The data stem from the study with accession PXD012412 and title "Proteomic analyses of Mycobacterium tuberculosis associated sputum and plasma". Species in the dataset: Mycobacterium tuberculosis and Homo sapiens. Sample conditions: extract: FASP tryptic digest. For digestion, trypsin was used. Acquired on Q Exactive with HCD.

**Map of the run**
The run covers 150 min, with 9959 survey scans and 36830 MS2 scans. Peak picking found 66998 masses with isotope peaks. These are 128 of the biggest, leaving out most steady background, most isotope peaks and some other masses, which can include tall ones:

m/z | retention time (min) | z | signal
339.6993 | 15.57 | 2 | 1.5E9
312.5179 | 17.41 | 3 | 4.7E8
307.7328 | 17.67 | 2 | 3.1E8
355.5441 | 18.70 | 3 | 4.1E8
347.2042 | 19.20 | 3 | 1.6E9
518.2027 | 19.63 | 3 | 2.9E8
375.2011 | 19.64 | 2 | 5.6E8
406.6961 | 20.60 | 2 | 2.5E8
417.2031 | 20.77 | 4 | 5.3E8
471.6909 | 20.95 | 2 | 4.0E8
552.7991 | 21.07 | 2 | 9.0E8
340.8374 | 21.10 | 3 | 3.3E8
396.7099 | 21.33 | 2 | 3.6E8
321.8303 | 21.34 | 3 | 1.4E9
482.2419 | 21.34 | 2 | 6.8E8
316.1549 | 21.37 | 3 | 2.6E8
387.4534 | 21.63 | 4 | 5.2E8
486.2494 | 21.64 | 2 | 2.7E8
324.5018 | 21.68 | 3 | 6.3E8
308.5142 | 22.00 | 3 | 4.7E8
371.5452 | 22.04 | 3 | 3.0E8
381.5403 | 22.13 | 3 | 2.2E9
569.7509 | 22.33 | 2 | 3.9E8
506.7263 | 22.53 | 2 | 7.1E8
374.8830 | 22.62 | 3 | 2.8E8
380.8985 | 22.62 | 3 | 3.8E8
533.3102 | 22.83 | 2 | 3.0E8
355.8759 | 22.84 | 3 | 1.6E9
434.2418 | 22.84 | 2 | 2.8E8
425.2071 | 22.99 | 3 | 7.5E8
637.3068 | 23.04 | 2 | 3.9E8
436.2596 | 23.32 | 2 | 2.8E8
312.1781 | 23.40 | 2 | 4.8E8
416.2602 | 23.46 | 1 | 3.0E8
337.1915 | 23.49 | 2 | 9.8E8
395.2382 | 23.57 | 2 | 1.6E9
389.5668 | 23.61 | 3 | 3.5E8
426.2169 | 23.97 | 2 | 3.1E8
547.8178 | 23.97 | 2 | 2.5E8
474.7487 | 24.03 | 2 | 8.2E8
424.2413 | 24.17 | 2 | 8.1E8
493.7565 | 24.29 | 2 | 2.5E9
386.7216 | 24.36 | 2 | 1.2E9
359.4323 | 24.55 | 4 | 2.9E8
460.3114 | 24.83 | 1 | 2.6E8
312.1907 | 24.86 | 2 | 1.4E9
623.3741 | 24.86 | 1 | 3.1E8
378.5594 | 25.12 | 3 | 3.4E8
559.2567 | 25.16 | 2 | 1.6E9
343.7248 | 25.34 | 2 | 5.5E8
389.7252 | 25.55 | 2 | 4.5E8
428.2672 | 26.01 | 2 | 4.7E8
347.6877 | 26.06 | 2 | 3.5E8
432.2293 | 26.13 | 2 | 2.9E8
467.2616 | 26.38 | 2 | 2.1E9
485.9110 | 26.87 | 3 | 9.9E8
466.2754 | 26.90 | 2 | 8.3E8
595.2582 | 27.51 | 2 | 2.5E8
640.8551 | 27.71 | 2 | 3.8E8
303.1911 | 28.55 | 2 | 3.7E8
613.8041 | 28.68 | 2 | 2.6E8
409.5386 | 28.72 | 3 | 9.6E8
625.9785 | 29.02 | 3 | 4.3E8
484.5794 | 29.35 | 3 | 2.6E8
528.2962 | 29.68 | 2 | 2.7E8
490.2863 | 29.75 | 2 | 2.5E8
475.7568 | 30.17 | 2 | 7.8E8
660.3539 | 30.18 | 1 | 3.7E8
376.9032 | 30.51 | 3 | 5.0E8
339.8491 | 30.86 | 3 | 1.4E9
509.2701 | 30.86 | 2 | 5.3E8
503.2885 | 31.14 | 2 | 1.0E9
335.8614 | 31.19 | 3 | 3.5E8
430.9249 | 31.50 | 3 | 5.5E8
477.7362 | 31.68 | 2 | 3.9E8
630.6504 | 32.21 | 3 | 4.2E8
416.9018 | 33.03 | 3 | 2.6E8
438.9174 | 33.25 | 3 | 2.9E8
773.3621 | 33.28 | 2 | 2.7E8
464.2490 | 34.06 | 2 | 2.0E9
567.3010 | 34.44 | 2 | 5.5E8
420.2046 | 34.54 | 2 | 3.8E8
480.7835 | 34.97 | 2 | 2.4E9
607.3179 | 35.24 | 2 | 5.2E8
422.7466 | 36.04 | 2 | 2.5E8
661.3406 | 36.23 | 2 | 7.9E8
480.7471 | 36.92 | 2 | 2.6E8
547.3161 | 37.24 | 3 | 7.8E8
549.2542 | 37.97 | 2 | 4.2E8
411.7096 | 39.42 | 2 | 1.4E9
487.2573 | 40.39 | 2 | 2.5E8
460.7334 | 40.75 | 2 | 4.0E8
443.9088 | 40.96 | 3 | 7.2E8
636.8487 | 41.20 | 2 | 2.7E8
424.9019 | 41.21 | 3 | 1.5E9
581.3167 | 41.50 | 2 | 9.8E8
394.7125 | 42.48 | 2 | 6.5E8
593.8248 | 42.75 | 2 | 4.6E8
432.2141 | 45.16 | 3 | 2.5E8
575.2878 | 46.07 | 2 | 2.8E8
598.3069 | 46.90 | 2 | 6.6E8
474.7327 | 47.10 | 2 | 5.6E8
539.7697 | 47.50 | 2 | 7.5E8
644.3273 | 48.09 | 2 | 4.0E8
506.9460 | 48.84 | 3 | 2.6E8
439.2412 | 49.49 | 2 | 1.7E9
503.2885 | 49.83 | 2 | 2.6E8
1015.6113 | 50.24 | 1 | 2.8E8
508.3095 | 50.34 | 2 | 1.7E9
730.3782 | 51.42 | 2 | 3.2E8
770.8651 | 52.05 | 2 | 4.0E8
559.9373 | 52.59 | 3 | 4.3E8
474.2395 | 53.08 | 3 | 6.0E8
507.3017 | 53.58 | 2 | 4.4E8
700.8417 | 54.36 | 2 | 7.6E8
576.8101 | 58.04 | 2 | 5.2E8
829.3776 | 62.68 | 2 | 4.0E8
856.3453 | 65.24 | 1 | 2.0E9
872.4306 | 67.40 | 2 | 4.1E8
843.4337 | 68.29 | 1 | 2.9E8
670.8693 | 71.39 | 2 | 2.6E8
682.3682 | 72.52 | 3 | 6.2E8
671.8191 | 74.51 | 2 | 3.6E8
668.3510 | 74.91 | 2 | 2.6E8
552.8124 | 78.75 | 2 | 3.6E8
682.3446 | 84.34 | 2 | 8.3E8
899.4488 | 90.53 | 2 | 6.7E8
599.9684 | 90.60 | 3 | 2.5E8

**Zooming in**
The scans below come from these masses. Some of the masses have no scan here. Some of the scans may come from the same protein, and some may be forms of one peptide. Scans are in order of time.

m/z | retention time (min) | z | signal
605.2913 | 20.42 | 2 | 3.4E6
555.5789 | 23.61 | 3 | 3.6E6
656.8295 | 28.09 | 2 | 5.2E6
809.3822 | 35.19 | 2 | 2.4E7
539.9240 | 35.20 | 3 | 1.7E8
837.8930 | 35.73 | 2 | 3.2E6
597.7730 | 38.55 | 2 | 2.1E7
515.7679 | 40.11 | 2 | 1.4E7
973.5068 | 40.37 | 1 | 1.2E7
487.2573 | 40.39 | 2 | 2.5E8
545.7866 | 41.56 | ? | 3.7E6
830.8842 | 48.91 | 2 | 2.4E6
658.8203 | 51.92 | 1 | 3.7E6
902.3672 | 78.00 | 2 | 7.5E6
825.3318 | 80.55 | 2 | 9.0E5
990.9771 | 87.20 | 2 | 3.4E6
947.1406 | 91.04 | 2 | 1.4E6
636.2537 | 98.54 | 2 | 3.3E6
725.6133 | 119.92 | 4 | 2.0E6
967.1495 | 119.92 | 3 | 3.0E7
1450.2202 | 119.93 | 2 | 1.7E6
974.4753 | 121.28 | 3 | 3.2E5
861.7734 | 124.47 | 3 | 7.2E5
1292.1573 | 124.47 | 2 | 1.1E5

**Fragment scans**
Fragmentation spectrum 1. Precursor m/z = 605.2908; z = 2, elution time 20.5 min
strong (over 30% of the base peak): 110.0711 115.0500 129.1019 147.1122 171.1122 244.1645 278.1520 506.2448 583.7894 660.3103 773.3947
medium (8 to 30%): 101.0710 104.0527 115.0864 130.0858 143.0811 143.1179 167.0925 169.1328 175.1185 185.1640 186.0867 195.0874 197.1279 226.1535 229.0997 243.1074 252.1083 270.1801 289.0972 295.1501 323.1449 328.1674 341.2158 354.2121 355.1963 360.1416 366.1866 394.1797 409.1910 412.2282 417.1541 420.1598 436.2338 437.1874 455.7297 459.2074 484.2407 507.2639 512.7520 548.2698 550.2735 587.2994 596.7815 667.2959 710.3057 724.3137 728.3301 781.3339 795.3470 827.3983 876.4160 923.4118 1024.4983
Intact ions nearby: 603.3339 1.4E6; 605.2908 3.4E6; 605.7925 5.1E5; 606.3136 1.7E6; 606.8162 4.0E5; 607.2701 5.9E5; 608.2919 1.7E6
First choice: (carb)-AAGGHLC(cam)QQPK
Match confidence: good, 90%
From: Mucin-5B (MUC5B, Q9HC84)
Peak assignments: 101.0710: immonium Q | 110.0711: immonium H | 115.0500: b(1) | 129.1019: y(1)-H2O | 130.0858: y(1)-NH3 | 147.1122: y(1) | 167.0925: internal GH-CO | 186.0867: b(2) | 195.0874: internal GH | 226.1535: y(2)-H2O | 243.1074: b(3) | 244.1645: y(2) | 252.1083: internal GGH | 289.0972: internal C(cam)Q | 323.1449: internal AGGH | 354.2121: y(3)-H2O | 355.1963: y(3)-NH3 | 409.1910: a(5) | 417.1541: internal C(cam)QQ | 437.1874: b(5) | 455.7297: y(7)++ | 484.2407: y(8)++ | 512.7520: y(9)++ | 548.2698: y(10)++ | 550.2735: b(6) | 596.7815: precursor-NH3++ | 660.3103: y(5) | 710.3057: b(7) | 773.3947: y(6) | 1024.4983: y(9)

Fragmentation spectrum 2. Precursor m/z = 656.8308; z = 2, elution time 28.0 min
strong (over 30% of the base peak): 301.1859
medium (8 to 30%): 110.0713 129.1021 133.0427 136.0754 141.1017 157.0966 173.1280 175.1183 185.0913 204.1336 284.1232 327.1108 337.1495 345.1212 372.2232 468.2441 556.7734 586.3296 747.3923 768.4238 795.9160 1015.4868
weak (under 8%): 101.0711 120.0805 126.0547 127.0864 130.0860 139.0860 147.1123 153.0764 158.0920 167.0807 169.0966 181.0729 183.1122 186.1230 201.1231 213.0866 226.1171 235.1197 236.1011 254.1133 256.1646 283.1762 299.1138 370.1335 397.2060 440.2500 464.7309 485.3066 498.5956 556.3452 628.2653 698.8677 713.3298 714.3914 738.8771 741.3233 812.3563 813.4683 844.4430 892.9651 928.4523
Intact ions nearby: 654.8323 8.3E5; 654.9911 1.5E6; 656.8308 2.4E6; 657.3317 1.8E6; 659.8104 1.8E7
First choice: none found

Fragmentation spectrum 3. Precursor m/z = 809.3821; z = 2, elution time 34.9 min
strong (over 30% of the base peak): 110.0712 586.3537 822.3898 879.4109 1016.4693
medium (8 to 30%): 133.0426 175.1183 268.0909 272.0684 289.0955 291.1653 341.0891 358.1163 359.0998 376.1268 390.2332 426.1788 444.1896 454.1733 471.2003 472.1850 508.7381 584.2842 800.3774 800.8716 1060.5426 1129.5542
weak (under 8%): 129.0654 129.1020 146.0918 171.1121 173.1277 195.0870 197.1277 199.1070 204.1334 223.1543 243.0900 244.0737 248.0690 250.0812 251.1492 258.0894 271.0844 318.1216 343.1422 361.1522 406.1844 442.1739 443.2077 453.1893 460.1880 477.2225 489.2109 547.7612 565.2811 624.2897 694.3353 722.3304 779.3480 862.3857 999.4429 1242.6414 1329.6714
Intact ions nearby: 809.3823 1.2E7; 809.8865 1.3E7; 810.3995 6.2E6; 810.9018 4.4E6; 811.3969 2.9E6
First choice: QC(cam)SILHGPTFAAC(cam)R
Match confidence: firm, 99%
From: Mucin-5B (MUC5B, Q9HC84)
Peak assignments: 110.0712: immonium H | 133.0426: immonium C(cam) | 175.1183: y(1) | 195.0870: internal HG | 223.1543: internal LH-CO | 248.0690: internal C(cam)S | 251.1492: internal LH | 271.0844: b(2)-H2O | 272.0684: b(2)-NH3 | 289.0955: b(2) | 318.1216: y(2)-NH3 | 343.1422: internal C(cam)SI-H2O | 358.1163: b(3)-H2O | 359.0998: b(3)-NH3 | 361.1522: internal C(cam)SI | 376.1268: b(3) | 406.1844: y(3) | 471.2003: b(4)-H2O | 472.1850: b(4)-NH3 | 477.2225: y(4) | 489.2109: b(4) | 508.7381: y(9)++ | 565.2811: y(10)++ | 584.2842: b(5)-H2O | 624.2897: y(5) | 722.3304: b(13)++ | 779.3480: b(7)-NH3 | 800.3774: precursor-H2O++ | 800.8716: precursor-NH3++ | 822.3898: y(7) | 862.3857: y(8)-NH3 | 879.4109: y(8) | 999.4429: y(9)-NH3 | 1016.4693: y(9) | 1129.5542: y(10) | 1242.6414: y(11) | 1329.6714: y(12)
Probably co-isolated: TPC(cam)TVSC(cam)NIPVVSGK [z=2] - 199.1070: b(2) | 204.1334: y(2) | 291.1653: y(3) | 390.2332: y(4) | 460.1880: b(4) | 586.3537: y(6) | 1060.5426: y(10)

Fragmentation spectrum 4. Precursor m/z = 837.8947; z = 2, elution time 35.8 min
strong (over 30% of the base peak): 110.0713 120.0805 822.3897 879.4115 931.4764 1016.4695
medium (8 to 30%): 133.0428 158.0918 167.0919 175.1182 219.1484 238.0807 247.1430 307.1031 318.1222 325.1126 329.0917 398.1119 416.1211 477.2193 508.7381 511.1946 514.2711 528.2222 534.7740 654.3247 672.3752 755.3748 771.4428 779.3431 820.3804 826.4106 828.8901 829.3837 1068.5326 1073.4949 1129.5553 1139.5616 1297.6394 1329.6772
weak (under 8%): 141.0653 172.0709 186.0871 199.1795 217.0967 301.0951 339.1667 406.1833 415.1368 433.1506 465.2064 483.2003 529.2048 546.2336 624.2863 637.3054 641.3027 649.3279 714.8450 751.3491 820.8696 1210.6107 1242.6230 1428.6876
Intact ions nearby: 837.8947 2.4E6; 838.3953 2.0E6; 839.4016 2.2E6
Compared with scan 3, this peptide measures about 57.03 Da heavier. Recurring here: that scan's y(5), y(7), y(8), y(9), y(9)++, y(10), y(11) and y(12). Shifted by that mass: scan 3's b(3) to 433.1506, b(4) to 546.2336.
First choice: (cam)-QC(cam)SILHGPTFAAC(cam)R
Match confidence: fair, 75%
From: Mucin-5B (MUC5B, Q9HC84), if the peptide is right
Peak assignments: 110.0713: immonium H | 120.0805: immonium F | 133.0428: immonium C(cam) | 158.0918: a(1) | 175.1182: y(1) | 186.0871: b(1) | 318.1222: a(2) | 329.0917: b(2)-NH3 | 406.1833: y(3) | 415.1368: b(3)-H2O | 416.1211: b(3)-NH3 | 433.1506: b(3) | 477.2193: y(4) | 508.7381: y(9)++ | 528.2222: b(4)-H2O | 529.2048: b(4)-NH3 | 546.2336: b(4) | 624.2863: y(5) | 641.3027: b(5)-H2O | 779.3431: b(6)-NH3 | 822.3897: y(7) | 828.8901: precursor-H2O++ | 829.3837: precursor-NH3++ | 879.4115: y(8) | 1016.4695: y(9) | 1129.5553: y(10) | 1242.6230: y(11) | 1329.6772: y(12)

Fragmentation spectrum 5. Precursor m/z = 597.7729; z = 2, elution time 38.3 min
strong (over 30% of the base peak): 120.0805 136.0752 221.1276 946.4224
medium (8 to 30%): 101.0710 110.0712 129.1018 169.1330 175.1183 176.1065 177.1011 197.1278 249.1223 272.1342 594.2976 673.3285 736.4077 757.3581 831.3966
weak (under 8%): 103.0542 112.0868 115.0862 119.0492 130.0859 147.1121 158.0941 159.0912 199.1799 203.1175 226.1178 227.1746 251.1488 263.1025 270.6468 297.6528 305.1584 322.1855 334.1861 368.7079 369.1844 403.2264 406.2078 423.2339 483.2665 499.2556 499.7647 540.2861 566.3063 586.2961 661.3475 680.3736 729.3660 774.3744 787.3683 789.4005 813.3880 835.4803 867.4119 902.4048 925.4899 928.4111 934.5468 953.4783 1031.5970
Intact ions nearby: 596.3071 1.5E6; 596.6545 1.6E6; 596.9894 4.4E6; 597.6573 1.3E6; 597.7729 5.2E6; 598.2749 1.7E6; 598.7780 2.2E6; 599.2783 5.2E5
First choice: TFDGTSYTFR
Match confidence: firm, 99%
From: Mucin-5B (MUC5B, Q9HC84)
Peak assignments: 112.0868: immonium R-NH3 | 120.0805: immonium F | 136.0752: immonium Y | 158.0941: y(1)-NH3 | 175.1183: y(1) | 221.1276: a(2) | 249.1223: b(2) | 263.1025: internal FD | 305.1584: y(2)-NH3 | 322.1855: y(2) | 406.2078: y(3)-NH3 | 423.2339: y(3) | 586.2961: y(4) | 673.3285: y(5) | 774.3744: y(6) | 813.3880: y(7)-H2O | 831.3966: y(7) | 928.4111: y(8)-H2O | 946.4224: y(8)

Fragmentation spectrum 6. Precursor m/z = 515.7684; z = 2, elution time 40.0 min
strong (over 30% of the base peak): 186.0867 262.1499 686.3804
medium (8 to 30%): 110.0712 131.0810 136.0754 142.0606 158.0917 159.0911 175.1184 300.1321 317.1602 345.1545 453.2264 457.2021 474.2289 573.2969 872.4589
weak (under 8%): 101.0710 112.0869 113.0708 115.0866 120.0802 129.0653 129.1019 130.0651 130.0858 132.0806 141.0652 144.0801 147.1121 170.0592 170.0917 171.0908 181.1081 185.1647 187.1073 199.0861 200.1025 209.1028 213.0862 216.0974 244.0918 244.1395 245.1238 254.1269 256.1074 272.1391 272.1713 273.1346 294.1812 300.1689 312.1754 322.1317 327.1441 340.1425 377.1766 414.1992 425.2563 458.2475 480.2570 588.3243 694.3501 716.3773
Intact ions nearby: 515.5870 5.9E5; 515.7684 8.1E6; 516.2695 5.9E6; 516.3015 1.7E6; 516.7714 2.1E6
First choice: (cam)-TWLVPDSR
Match confidence: good, 85%
From: Mucin-5B (MUC5B, Q9HC84)
Peak assignments: 112.0869: immonium R-NH3 | 131.0810: a(1) | 158.0917: y(1)-NH3 | 159.0911: immonium W | 175.1184: y(1) | 213.0862: internal PD | 244.1395: y(2)-H2O | 245.1238: y(2)-NH3 | 262.1499: y(2) | 300.1689: internal WL | 317.1602: a(2) | 327.1441: b(2)-H2O | 345.1545: b(2) | 377.1766: y(3) | 457.2021: y(4)-NH3 | 474.2289: y(4) | 573.2969: y(5) | 686.3804: y(6) | 872.4589: y(7)

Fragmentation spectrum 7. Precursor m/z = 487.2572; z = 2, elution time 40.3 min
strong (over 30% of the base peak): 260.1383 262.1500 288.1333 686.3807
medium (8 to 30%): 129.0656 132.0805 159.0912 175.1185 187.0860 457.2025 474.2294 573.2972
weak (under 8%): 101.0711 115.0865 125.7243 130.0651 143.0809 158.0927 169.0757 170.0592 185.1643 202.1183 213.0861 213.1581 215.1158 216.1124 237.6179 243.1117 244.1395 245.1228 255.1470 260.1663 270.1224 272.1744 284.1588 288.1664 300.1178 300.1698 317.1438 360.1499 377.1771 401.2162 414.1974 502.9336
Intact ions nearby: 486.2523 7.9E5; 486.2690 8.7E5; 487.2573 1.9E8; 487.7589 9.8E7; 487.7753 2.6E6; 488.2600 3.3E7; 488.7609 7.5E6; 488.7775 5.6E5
Relative to scan 6, the neutral mass is about 57.02 Da lighter. The peaks in common include that scan's y(1), y(2), y(3), y(4), y(5) and y(6). Moved by the same mass: scan 6's b(2) to 288.1333.
First choice: TWLVPDSR
Match confidence: firm, 99%
From: Mucin-5B (MUC5B, Q9HC84)
Peak assignments: 158.0927: y(1)-NH3 | 159.0912: immonium W | 175.1185: y(1) | 185.1643: internal LV-CO | 213.0861: internal PD | 213.1581: internal LV | 237.6179: y(4)++ | 244.1395: y(2)-H2O | 245.1228: y(2)-NH3 | 260.1383: a(2) | 262.1500: y(2) | 270.1224: b(2)-H2O | 272.1744: internal WL-CO | 288.1333: b(2) | 300.1178: internal PDS | 300.1698: internal WL | 360.1499: y(3)-NH3 | 377.1771: y(3) | 401.2162: b(3) | 457.2025: y(4)-NH3 | 474.2294: y(4) | 573.2972: y(5) | 686.3807: y(6)

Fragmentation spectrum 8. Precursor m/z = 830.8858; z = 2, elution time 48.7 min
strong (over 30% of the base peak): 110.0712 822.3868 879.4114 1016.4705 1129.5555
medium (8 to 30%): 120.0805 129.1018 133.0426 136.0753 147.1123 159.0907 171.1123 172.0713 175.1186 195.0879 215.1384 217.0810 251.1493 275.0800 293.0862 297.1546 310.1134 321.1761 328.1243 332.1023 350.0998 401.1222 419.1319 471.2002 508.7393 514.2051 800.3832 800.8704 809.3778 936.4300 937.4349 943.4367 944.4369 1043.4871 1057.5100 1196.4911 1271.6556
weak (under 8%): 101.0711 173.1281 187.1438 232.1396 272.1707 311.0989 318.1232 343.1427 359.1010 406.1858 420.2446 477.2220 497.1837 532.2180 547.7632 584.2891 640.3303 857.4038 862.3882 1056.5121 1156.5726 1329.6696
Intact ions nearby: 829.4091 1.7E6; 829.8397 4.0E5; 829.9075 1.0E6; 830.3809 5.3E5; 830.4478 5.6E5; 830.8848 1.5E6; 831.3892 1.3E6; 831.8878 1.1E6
Compared with scan 3, the neutral mass is about 43.01 Da heavier. Shared peaks include that scan's y(3), y(4), y(7), y(8), y(9), y(9)++, y(10) and y(12). Shifted by that mass: scan 3's b(2) to 332.1023, b(3) to 419.1319, b(4) to 532.2180.
First choice: (carb)-QC(cam)SILHGPTFAAC(cam)R
Match confidence: good, 90%
From: Mucin-5B (MUC5B, Q9HC84)
Peak assignments: 101.0711: immonium Q | 110.0712: immonium H | 120.0805: immonium F | 133.0426: immonium C(cam) | 172.0713: b(1) | 175.1186: y(1) | 195.0879: internal HG | 251.1493: internal LH | 318.1232: y(2)-NH3 | 332.1023: b(2) | 401.1222: b(3)-H2O | 406.1858: y(3) | 419.1319: b(3) | 477.2220: y(4) | 508.7393: y(9)++ | 514.2051: b(4)-H2O | 532.2180: b(4) | 822.3868: y(7) | 862.3882: y(8)-NH3 | 879.4114: y(8) | 936.4300: b(8) | 937.4349: b(8) 13C | 1016.4705: y(9) | 1129.5555: y(10) | 1329.6696: y(12)

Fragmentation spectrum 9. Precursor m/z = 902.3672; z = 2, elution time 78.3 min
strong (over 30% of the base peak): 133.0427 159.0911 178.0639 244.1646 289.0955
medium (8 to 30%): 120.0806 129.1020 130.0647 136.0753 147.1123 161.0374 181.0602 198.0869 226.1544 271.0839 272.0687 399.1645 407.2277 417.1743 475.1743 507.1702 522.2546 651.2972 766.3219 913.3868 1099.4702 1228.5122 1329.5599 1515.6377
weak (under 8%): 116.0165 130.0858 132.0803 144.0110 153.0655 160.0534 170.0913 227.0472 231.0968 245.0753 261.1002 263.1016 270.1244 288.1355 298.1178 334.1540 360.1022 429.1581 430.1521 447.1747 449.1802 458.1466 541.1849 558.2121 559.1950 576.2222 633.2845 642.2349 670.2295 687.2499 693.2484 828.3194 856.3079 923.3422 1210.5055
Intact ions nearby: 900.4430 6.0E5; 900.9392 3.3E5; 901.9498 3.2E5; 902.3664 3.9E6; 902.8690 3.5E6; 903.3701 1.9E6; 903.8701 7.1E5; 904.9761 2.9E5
First choice: C(cam)QWTEWFDEDYPK
Match confidence: firm, 99%
From: Mucin-5B (MUC5B, Q9HC84)
Peak assignments: 120.0806: immonium F | 129.1020: y(1)-H2O | 130.0858: y(1)-NH3 | 133.0427: a(1) | 136.0753: immonium Y | 147.1123: y(1) | 159.0911: immonium W | 226.1544: y(2)-H2O | 231.0968: internal TE | 244.1646: y(2) | 245.0753: internal DE | 261.1002: a(2) | 263.1016: internal FD | 270.1244: internal WT-H2O | 271.0839: b(2)-H2O | 272.0687: b(2)-NH3 | 288.1355: internal WT | 289.0955: b(2) | 334.1540: internal WF | 360.1022: internal DED | 399.1645: internal WTE-H2O | 407.2277: y(3) | 417.1743: internal WTE | 447.1747: a(3) | 449.1802: internal WFD | 458.1466: b(3)-NH3 | 475.1743: b(3) | 507.1702: internal FDED | 522.2546: y(4) | 558.2121: b(4)-H2O | 559.1950: b(4)-NH3 | 576.2222: b(4) | 633.2845: y(5)-H2O | 651.2972: y(5) | 687.2499: b(5)-H2O | 766.3219: y(6) | 913.3868: y(7) | 1099.4702: y(8) | 1210.5055: y(9)-H2O | 1228.5122: y(9) | 1329.5599: y(10) | 1515.6377: y(11)

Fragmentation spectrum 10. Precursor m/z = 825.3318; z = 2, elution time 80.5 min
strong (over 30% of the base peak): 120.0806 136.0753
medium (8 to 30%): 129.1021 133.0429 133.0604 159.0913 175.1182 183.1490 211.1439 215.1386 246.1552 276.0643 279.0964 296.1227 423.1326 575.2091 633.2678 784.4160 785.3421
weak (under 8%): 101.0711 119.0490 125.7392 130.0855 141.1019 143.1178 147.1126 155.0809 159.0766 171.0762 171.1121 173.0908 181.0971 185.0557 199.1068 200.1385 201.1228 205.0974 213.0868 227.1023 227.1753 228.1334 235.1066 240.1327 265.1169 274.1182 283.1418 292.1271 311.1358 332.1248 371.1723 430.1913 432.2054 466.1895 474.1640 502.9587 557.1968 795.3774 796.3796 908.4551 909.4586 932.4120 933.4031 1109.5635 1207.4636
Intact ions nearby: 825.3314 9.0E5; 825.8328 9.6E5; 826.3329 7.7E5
First choice: TPDTC(cam)PLFC(cam)DFYN
Match confidence: firm, 98%
From: Mucin-5B (MUC5B, Q9HC84)
Peak assignments: 120.0806: immonium F | 133.0429: immonium C(cam) | 133.0604: y(1) | 136.0753: immonium Y | 171.1121: a(2) | 181.0971: b(2)-H2O | 183.1490: internal PL-CO | 199.1068: b(2) | 211.1439: internal PL | 213.0868: internal PD | 276.0643: internal C(cam)D | 279.0964: y(2)-NH3 | 283.1418: internal FY-CO | 296.1227: y(2) | 311.1358: internal FY | 371.1723: internal C(cam)PL | 423.1326: internal FC(cam)D | 474.1640: internal PDTC(cam) | 557.1968: b(5)-H2O | 575.2091: b(5) | 633.2678: internal PLFC(cam)D | 785.3421: b(7) | 932.4120: b(8) | 1207.4636: b(10)

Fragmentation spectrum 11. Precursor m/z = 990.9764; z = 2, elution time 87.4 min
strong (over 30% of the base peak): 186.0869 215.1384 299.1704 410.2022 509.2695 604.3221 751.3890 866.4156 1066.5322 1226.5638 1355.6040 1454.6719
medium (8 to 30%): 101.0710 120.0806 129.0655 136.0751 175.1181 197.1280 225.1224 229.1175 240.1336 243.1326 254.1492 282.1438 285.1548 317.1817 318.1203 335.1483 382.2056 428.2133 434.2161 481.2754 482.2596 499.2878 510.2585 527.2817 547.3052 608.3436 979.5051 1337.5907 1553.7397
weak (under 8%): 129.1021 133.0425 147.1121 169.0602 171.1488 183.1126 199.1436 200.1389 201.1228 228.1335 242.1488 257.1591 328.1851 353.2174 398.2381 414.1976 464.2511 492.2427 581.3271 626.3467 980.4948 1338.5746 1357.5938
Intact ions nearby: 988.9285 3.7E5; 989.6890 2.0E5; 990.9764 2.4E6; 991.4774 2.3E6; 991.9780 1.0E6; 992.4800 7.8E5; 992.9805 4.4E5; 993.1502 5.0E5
First choice: ELGQVVEC(cam)SLDFGLVC(cam)R
Match confidence: firm, 99%
From: Mucin-5B (MUC5B, Q9HC84)
Peak assignments: 101.0710: immonium Q | 120.0806: immonium F | 133.0425: immonium C(cam) | 171.1488: internal VV-CO | 175.1181: y(1) | 183.1126: internal SL-H2O | 186.0869: internal GQ | 199.1436: internal VV | 200.1389: internal QV-CO | 201.1228: internal SL | 215.1384: a(2) | 225.1224: b(2)-H2O | 228.1335: internal QV | 229.1175: internal VE | 243.1326: b(2) | 282.1438: b(3)-H2O | 285.1548: internal GQV | 299.1704: internal LGQ | 318.1203: y(2)-NH3 | 328.1851: internal VVE | 335.1483: y(2) | 398.2381: internal LGQV | 410.2022: b(4)-H2O | 428.2133: b(4) | 434.2161: y(3) | 499.2878: a(5) | 509.2695: b(5)-H2O | 510.2585: b(5)-NH3 | 527.2817: b(5) | 547.3052: y(4) | 604.3221: y(5) | 608.3436: b(6)-H2O | 626.3467: b(6) | 751.3890: y(6) | 866.4156: y(7) | 979.5051: y(8) | 1066.5322: y(9) | 1226.5638: y(10) | 1337.5907: y(11)-H2O | 1338.5746: y(11)-NH3 | 1355.6040: y(11) | 1454.6719: y(12) | 1553.7397: y(13)

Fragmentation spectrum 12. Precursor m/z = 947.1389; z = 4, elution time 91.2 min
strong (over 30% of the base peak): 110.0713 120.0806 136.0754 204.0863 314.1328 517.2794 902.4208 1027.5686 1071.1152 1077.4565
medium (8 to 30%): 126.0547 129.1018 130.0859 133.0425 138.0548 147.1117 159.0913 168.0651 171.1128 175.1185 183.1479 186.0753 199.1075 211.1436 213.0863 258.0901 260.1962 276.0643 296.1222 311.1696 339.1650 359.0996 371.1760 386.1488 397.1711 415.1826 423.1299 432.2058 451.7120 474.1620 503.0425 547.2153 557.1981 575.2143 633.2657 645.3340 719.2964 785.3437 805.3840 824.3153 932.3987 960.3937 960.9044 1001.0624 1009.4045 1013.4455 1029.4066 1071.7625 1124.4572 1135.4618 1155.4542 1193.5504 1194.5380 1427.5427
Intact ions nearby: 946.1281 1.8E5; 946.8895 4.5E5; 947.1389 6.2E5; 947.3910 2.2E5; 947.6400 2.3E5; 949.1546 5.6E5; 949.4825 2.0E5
Against scan 10, this peptide measures about 2135.88 Da heavier. Recurring here: that scan's b(2), b(5) and b(7).
First choice: TPDTC(cam)PLFC(cam)DFYN(deam)PHGGC(cam)EWHYQPC(cam)GAPC(cam)LK
Match confidence: fair, 65%
Other possibilities: TPDTC(cam)PLFC(cam)DFYNPHGGC(cam)EWHYQPC(cam)GAPC(cam)LK at M+1 (speculative, 35%)
From: Mucin-5B (MUC5B, Q9HC84)
Peak assignments for the first candidate: 110.0713: immonium H | 120.0806: immonium F | 129.1018: y(1)-H2O | 130.0859: y(1)-NH3 | 133.0425: immonium C(cam) | 136.0754: immonium Y | 147.1117: y(1) | 159.0913: immonium W | 171.1128: a(2) | 183.1479: internal PL-CO | 199.1075: b(2) | 211.1436: internal PL | 213.0863: internal PD | 258.0901: internal C(cam)P | 260.1962: y(2) | 276.0643: internal C(cam)D | 296.1222: b(3)-H2O | 314.1328: b(3) | 371.1760: internal C(cam)PL | 386.1488: internal QPC(cam) | 397.1711: b(4)-H2O | 415.1826: b(4) | 423.1299: internal FC(cam)D | 451.7120: y(8)++ | 474.1620: internal PDTC(cam) | 517.2794: y(4) | 547.2153: a(5) | 557.1981: b(5)-H2O | 575.2143: b(5) | 633.2657: internal PLFC(cam)D | 645.3340: y(6) | 785.3437: b(7) | 805.3840: y(7) | 902.4208: y(8) | 960.3937: y(16)++ | 1001.0624: y(24)+++ | 1013.4455: y(9)-NH3 | 1071.1152: y(26)+++ | 1077.4565: y(18)++ | 1124.4572: y(27)+++ | 1193.5504: y(10) | 1427.5427: y(23)++

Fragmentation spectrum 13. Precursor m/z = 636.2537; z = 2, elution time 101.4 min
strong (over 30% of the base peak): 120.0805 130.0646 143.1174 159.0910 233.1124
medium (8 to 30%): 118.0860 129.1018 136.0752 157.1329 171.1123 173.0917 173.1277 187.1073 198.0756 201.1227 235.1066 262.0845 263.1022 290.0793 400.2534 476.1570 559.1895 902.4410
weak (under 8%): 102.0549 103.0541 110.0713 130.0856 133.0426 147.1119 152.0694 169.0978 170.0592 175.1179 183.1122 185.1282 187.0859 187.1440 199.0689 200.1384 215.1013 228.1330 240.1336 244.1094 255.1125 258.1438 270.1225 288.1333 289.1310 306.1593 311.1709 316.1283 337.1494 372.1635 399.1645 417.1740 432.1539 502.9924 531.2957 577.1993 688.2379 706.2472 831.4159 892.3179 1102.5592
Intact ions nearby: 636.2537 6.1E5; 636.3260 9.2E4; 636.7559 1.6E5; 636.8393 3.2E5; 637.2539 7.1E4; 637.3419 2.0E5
First choice: C(cam)EWTEWFDV
Match confidence: firm, 99%
From: Mucin-5B (MUC5B, Q9HC84)
Peak assignments: 102.0549: immonium E | 118.0860: y(1) | 120.0805: immonium F | 133.0426: a(1) | 159.0910: immonium W | 215.1013: y(2)-H2O | 233.1124: y(2) | 235.1066: internal FD-CO | 262.0845: a(2) | 263.1022: internal FD | 270.1225: internal WT-H2O | 288.1333: internal WT | 290.0793: b(2) | 316.1283: internal EW | 399.1645: internal EWT-H2O | 417.1740: internal EWT | 476.1570: b(3) | 559.1895: b(4)-H2O | 577.1993: b(4) | 688.2379: b(5)-H2O | 706.2472: b(5) | 892.3179: b(6)

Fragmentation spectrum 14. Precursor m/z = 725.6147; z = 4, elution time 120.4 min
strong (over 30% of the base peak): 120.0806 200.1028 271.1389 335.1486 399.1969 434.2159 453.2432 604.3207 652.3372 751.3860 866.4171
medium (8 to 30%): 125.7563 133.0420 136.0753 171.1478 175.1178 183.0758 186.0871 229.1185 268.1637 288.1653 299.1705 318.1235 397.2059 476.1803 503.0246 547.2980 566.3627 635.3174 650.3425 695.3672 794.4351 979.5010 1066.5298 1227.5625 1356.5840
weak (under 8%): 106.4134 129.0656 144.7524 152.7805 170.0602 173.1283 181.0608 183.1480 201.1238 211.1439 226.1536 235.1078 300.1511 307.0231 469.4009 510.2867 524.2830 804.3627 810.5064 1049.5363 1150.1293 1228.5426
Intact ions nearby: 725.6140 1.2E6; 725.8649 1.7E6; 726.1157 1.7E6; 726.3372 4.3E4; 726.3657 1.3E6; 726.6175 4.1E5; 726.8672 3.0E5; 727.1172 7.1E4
Relative to scan 11, the neutral mass is about 918.49 Da heavier. Shared peaks include scan 11's y(2), y(3), y(4), y(5), y(6), y(7), y(8) and y(9).
First choice: AQAQPGVPLGELGQVVEC(cam)SLDFGLVC(cam)R
Match confidence: firm, 99%
From: Mucin-5B (MUC5B, Q9HC84)
Peak assignments: 120.0806: immonium F | 133.0420: immonium C(cam) | 173.1283: internal SL-CO | 175.1178: y(1) | 183.0758: b(2)-NH3 | 183.1480: internal PL-CO | 186.0871: internal GQ | 200.1028: b(2) | 201.1238: internal SL | 211.1439: internal PL | 229.1185: internal VE | 268.1637: internal PLG | 271.1389: b(3) | 299.1705: internal LGQ | 318.1235: y(2)-NH3 | 335.1486: y(2) | 397.2059: internal PLGE | 399.1969: b(4) | 434.2159: y(3) | 476.1803: internal VEC(cam)S | 510.2867: internal PLGEL | 547.2980: y(4) | 604.3207: y(5) | 635.3174: b(7)-NH3 | 652.3372: b(7) | 751.3860: y(6) | 866.4171: y(7) | 979.5010: y(8) | 1066.5298: y(9)

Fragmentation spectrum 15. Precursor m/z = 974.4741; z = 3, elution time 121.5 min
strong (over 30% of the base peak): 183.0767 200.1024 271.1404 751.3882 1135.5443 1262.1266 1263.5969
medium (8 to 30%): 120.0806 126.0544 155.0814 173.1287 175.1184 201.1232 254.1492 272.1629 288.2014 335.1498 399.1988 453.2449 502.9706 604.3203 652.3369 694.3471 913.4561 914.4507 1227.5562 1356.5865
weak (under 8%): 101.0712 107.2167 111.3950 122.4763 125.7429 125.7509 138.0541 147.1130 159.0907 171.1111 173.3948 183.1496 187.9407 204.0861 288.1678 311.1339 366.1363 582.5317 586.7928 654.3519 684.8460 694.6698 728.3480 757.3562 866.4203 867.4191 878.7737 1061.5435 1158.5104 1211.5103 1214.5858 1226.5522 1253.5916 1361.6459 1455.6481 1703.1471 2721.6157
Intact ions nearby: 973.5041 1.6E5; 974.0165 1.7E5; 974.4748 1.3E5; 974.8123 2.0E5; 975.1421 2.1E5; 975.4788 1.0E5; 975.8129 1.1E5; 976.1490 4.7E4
First choice: AQAQPGVPLGELGQVVEC(cam)SLDFGLVC(cam)R + a sodium ion in place of a proton (+21.982 Da) (site open)
Match confidence: tentative, 40%
From: Mucin-5B (MUC5B, Q9HC84), if the peptide is right
Peak assignments: 101.0712: immonium Q | 120.0806: immonium F | 155.0814: internal PG | 171.1111: internal LG | 173.1287: internal SL-CO | 175.1184: y(1) | 183.0767: b(2)-NH3 | 200.1024: b(2) | 201.1232: internal SL | 254.1492: internal PGV | 271.1404: b(3) | 335.1498: y(2) | 399.1988: b(4) | 604.3203: y(5) | 652.3369: b(7) | 751.3882: y(6) | 866.4203: y(7) | 867.4191: y(7) 13C | 1135.5443: y(20)++ | 1226.5522: y(10) | 1227.5562: y(10) 13C | 1253.5916: y(23)-NH3++ | 1262.1266: y(23)++ | 1361.6459: y(25)++

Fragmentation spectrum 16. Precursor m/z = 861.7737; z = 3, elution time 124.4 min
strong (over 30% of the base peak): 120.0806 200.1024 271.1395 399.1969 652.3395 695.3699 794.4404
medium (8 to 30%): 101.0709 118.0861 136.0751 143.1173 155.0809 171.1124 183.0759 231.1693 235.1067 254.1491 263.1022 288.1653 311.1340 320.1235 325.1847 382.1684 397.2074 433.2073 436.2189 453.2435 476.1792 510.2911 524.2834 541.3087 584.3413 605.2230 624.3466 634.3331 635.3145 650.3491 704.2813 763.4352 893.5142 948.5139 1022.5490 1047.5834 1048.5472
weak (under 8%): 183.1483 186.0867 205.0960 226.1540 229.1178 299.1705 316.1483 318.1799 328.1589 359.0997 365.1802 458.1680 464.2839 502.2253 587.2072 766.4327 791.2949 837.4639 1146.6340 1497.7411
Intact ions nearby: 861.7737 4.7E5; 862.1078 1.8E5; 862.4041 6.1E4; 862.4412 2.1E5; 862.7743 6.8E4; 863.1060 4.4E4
Against scan 14, this peptide measures about 316.13 Da lighter. Recurring here: scan 14's b(2), b(3), b(4) and b(7). Shifted by that mass: that scan's y(3) to 118.0861 (y(1) here), y(4) to 231.1693 (y(2) here).
First choice: AQAQPGVPLGELGQVVEC(cam)SLDFGLV
Match confidence: good, 90%
From: Mucin-5B (MUC5B, Q9HC84)
Peak assignments: 101.0709: immonium Q | 118.0861: y(1) | 120.0806: immonium F | 143.1173: internal LG-CO | 155.0809: internal PG | 171.1124: internal LG | 183.0759: b(2)-NH3 | 186.0867: internal GQ | 200.1024: b(2) | 205.0960: internal FG | 229.1178: internal VE | 231.1693: y(2) | 235.1067: internal DF-CO | 254.1491: internal PGV | 263.1022: internal DF | 271.1395: b(3) | 299.1705: internal LGQ | 316.1483: internal SLD | 318.1799: internal FGL | 320.1235: internal DFG | 328.1589: internal QAQ | 382.1684: b(4)-NH3 | 397.2074: internal PLGE | 399.1969: b(4) | 433.2073: internal LDFG | 464.2839: internal PGVPL | 476.1792: internal VEC(cam)S | 510.2911: internal PLGEL | 624.3466: a(7) | 634.3331: b(7)-H2O | 635.3145: b(7)-NH3 | 652.3395: b(7) | 1048.5472: b(11)

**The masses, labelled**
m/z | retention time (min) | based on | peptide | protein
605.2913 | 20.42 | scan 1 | (carb)-AAGGHLC(cam)QQPK | MUC5B
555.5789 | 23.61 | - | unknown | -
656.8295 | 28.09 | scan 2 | unknown | -
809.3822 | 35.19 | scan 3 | QC(cam)SILHGPTFAAC(cam)R | MUC5B
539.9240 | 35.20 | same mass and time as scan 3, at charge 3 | QC(cam)SILHGPTFAAC(cam)R | MUC5B
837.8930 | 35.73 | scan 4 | (cam)-QC(cam)SILHGPTFAAC(cam)R (uncertain) | MUC5B, if the peptide is right
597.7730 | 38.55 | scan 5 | TFDGTSYTFR | MUC5B
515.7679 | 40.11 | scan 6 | (cam)-TWLVPDSR | MUC5B
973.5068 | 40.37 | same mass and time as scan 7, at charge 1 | TWLVPDSR | MUC5B
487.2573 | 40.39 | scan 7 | TWLVPDSR | MUC5B
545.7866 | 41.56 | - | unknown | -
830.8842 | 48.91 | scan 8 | (carb)-QC(cam)SILHGPTFAAC(cam)R | MUC5B
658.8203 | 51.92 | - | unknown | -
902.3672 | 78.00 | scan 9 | C(cam)QWTEWFDEDYPK | MUC5B
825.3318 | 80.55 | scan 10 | TPDTC(cam)PLFC(cam)DFYN | MUC5B
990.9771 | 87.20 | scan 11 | ELGQVVEC(cam)SLDFGLVC(cam)R | MUC5B
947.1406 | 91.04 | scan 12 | TPDTC(cam)PLFC(cam)DFYN(deam)PHGGC(cam)EWHYQPC(cam)GAPC(cam)LK (modification uncertain) | MUC5B
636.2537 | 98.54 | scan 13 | C(cam)EWTEWFDV | MUC5B
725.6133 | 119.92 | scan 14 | AQAQPGVPLGELGQVVEC(cam)SLDFGLVC(cam)R | MUC5B
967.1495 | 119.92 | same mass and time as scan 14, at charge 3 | AQAQPGVPLGELGQVVEC(cam)SLDFGLVC(cam)R | MUC5B
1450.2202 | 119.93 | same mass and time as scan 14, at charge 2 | AQAQPGVPLGELGQVVEC(cam)SLDFGLVC(cam)R | MUC5B
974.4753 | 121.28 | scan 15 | AQAQPGVPLGELGQVVEC(cam)SLDFGLVC(cam)R, carrying a sodium ion in place of a proton (+21.982 Da) at an undetermined site (only a guess) | MUC5B, if the peptide is right
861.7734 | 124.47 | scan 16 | AQAQPGVPLGELGQVVEC(cam)SLDFGLV | MUC5B
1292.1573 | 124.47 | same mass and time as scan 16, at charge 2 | AQAQPGVPLGELGQVVEC(cam)SLDFGLV | MUC5B

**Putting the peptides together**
- Scans 1, 3, 5, 6, 7, 8, 9, 10, 11, 12, 13, 14 and 16: 11 peptides of Mucin-5B (MUC5B, Q9HC84). These scans cover residues 1084-1097, 1147-1177, 1507-1519, 1535-1545, 1788-1796, 2372-2388, 4176-4202, 5085-5094 and 5249-5256 of its 5762 residues. Scans 4 and 15 may belong here too.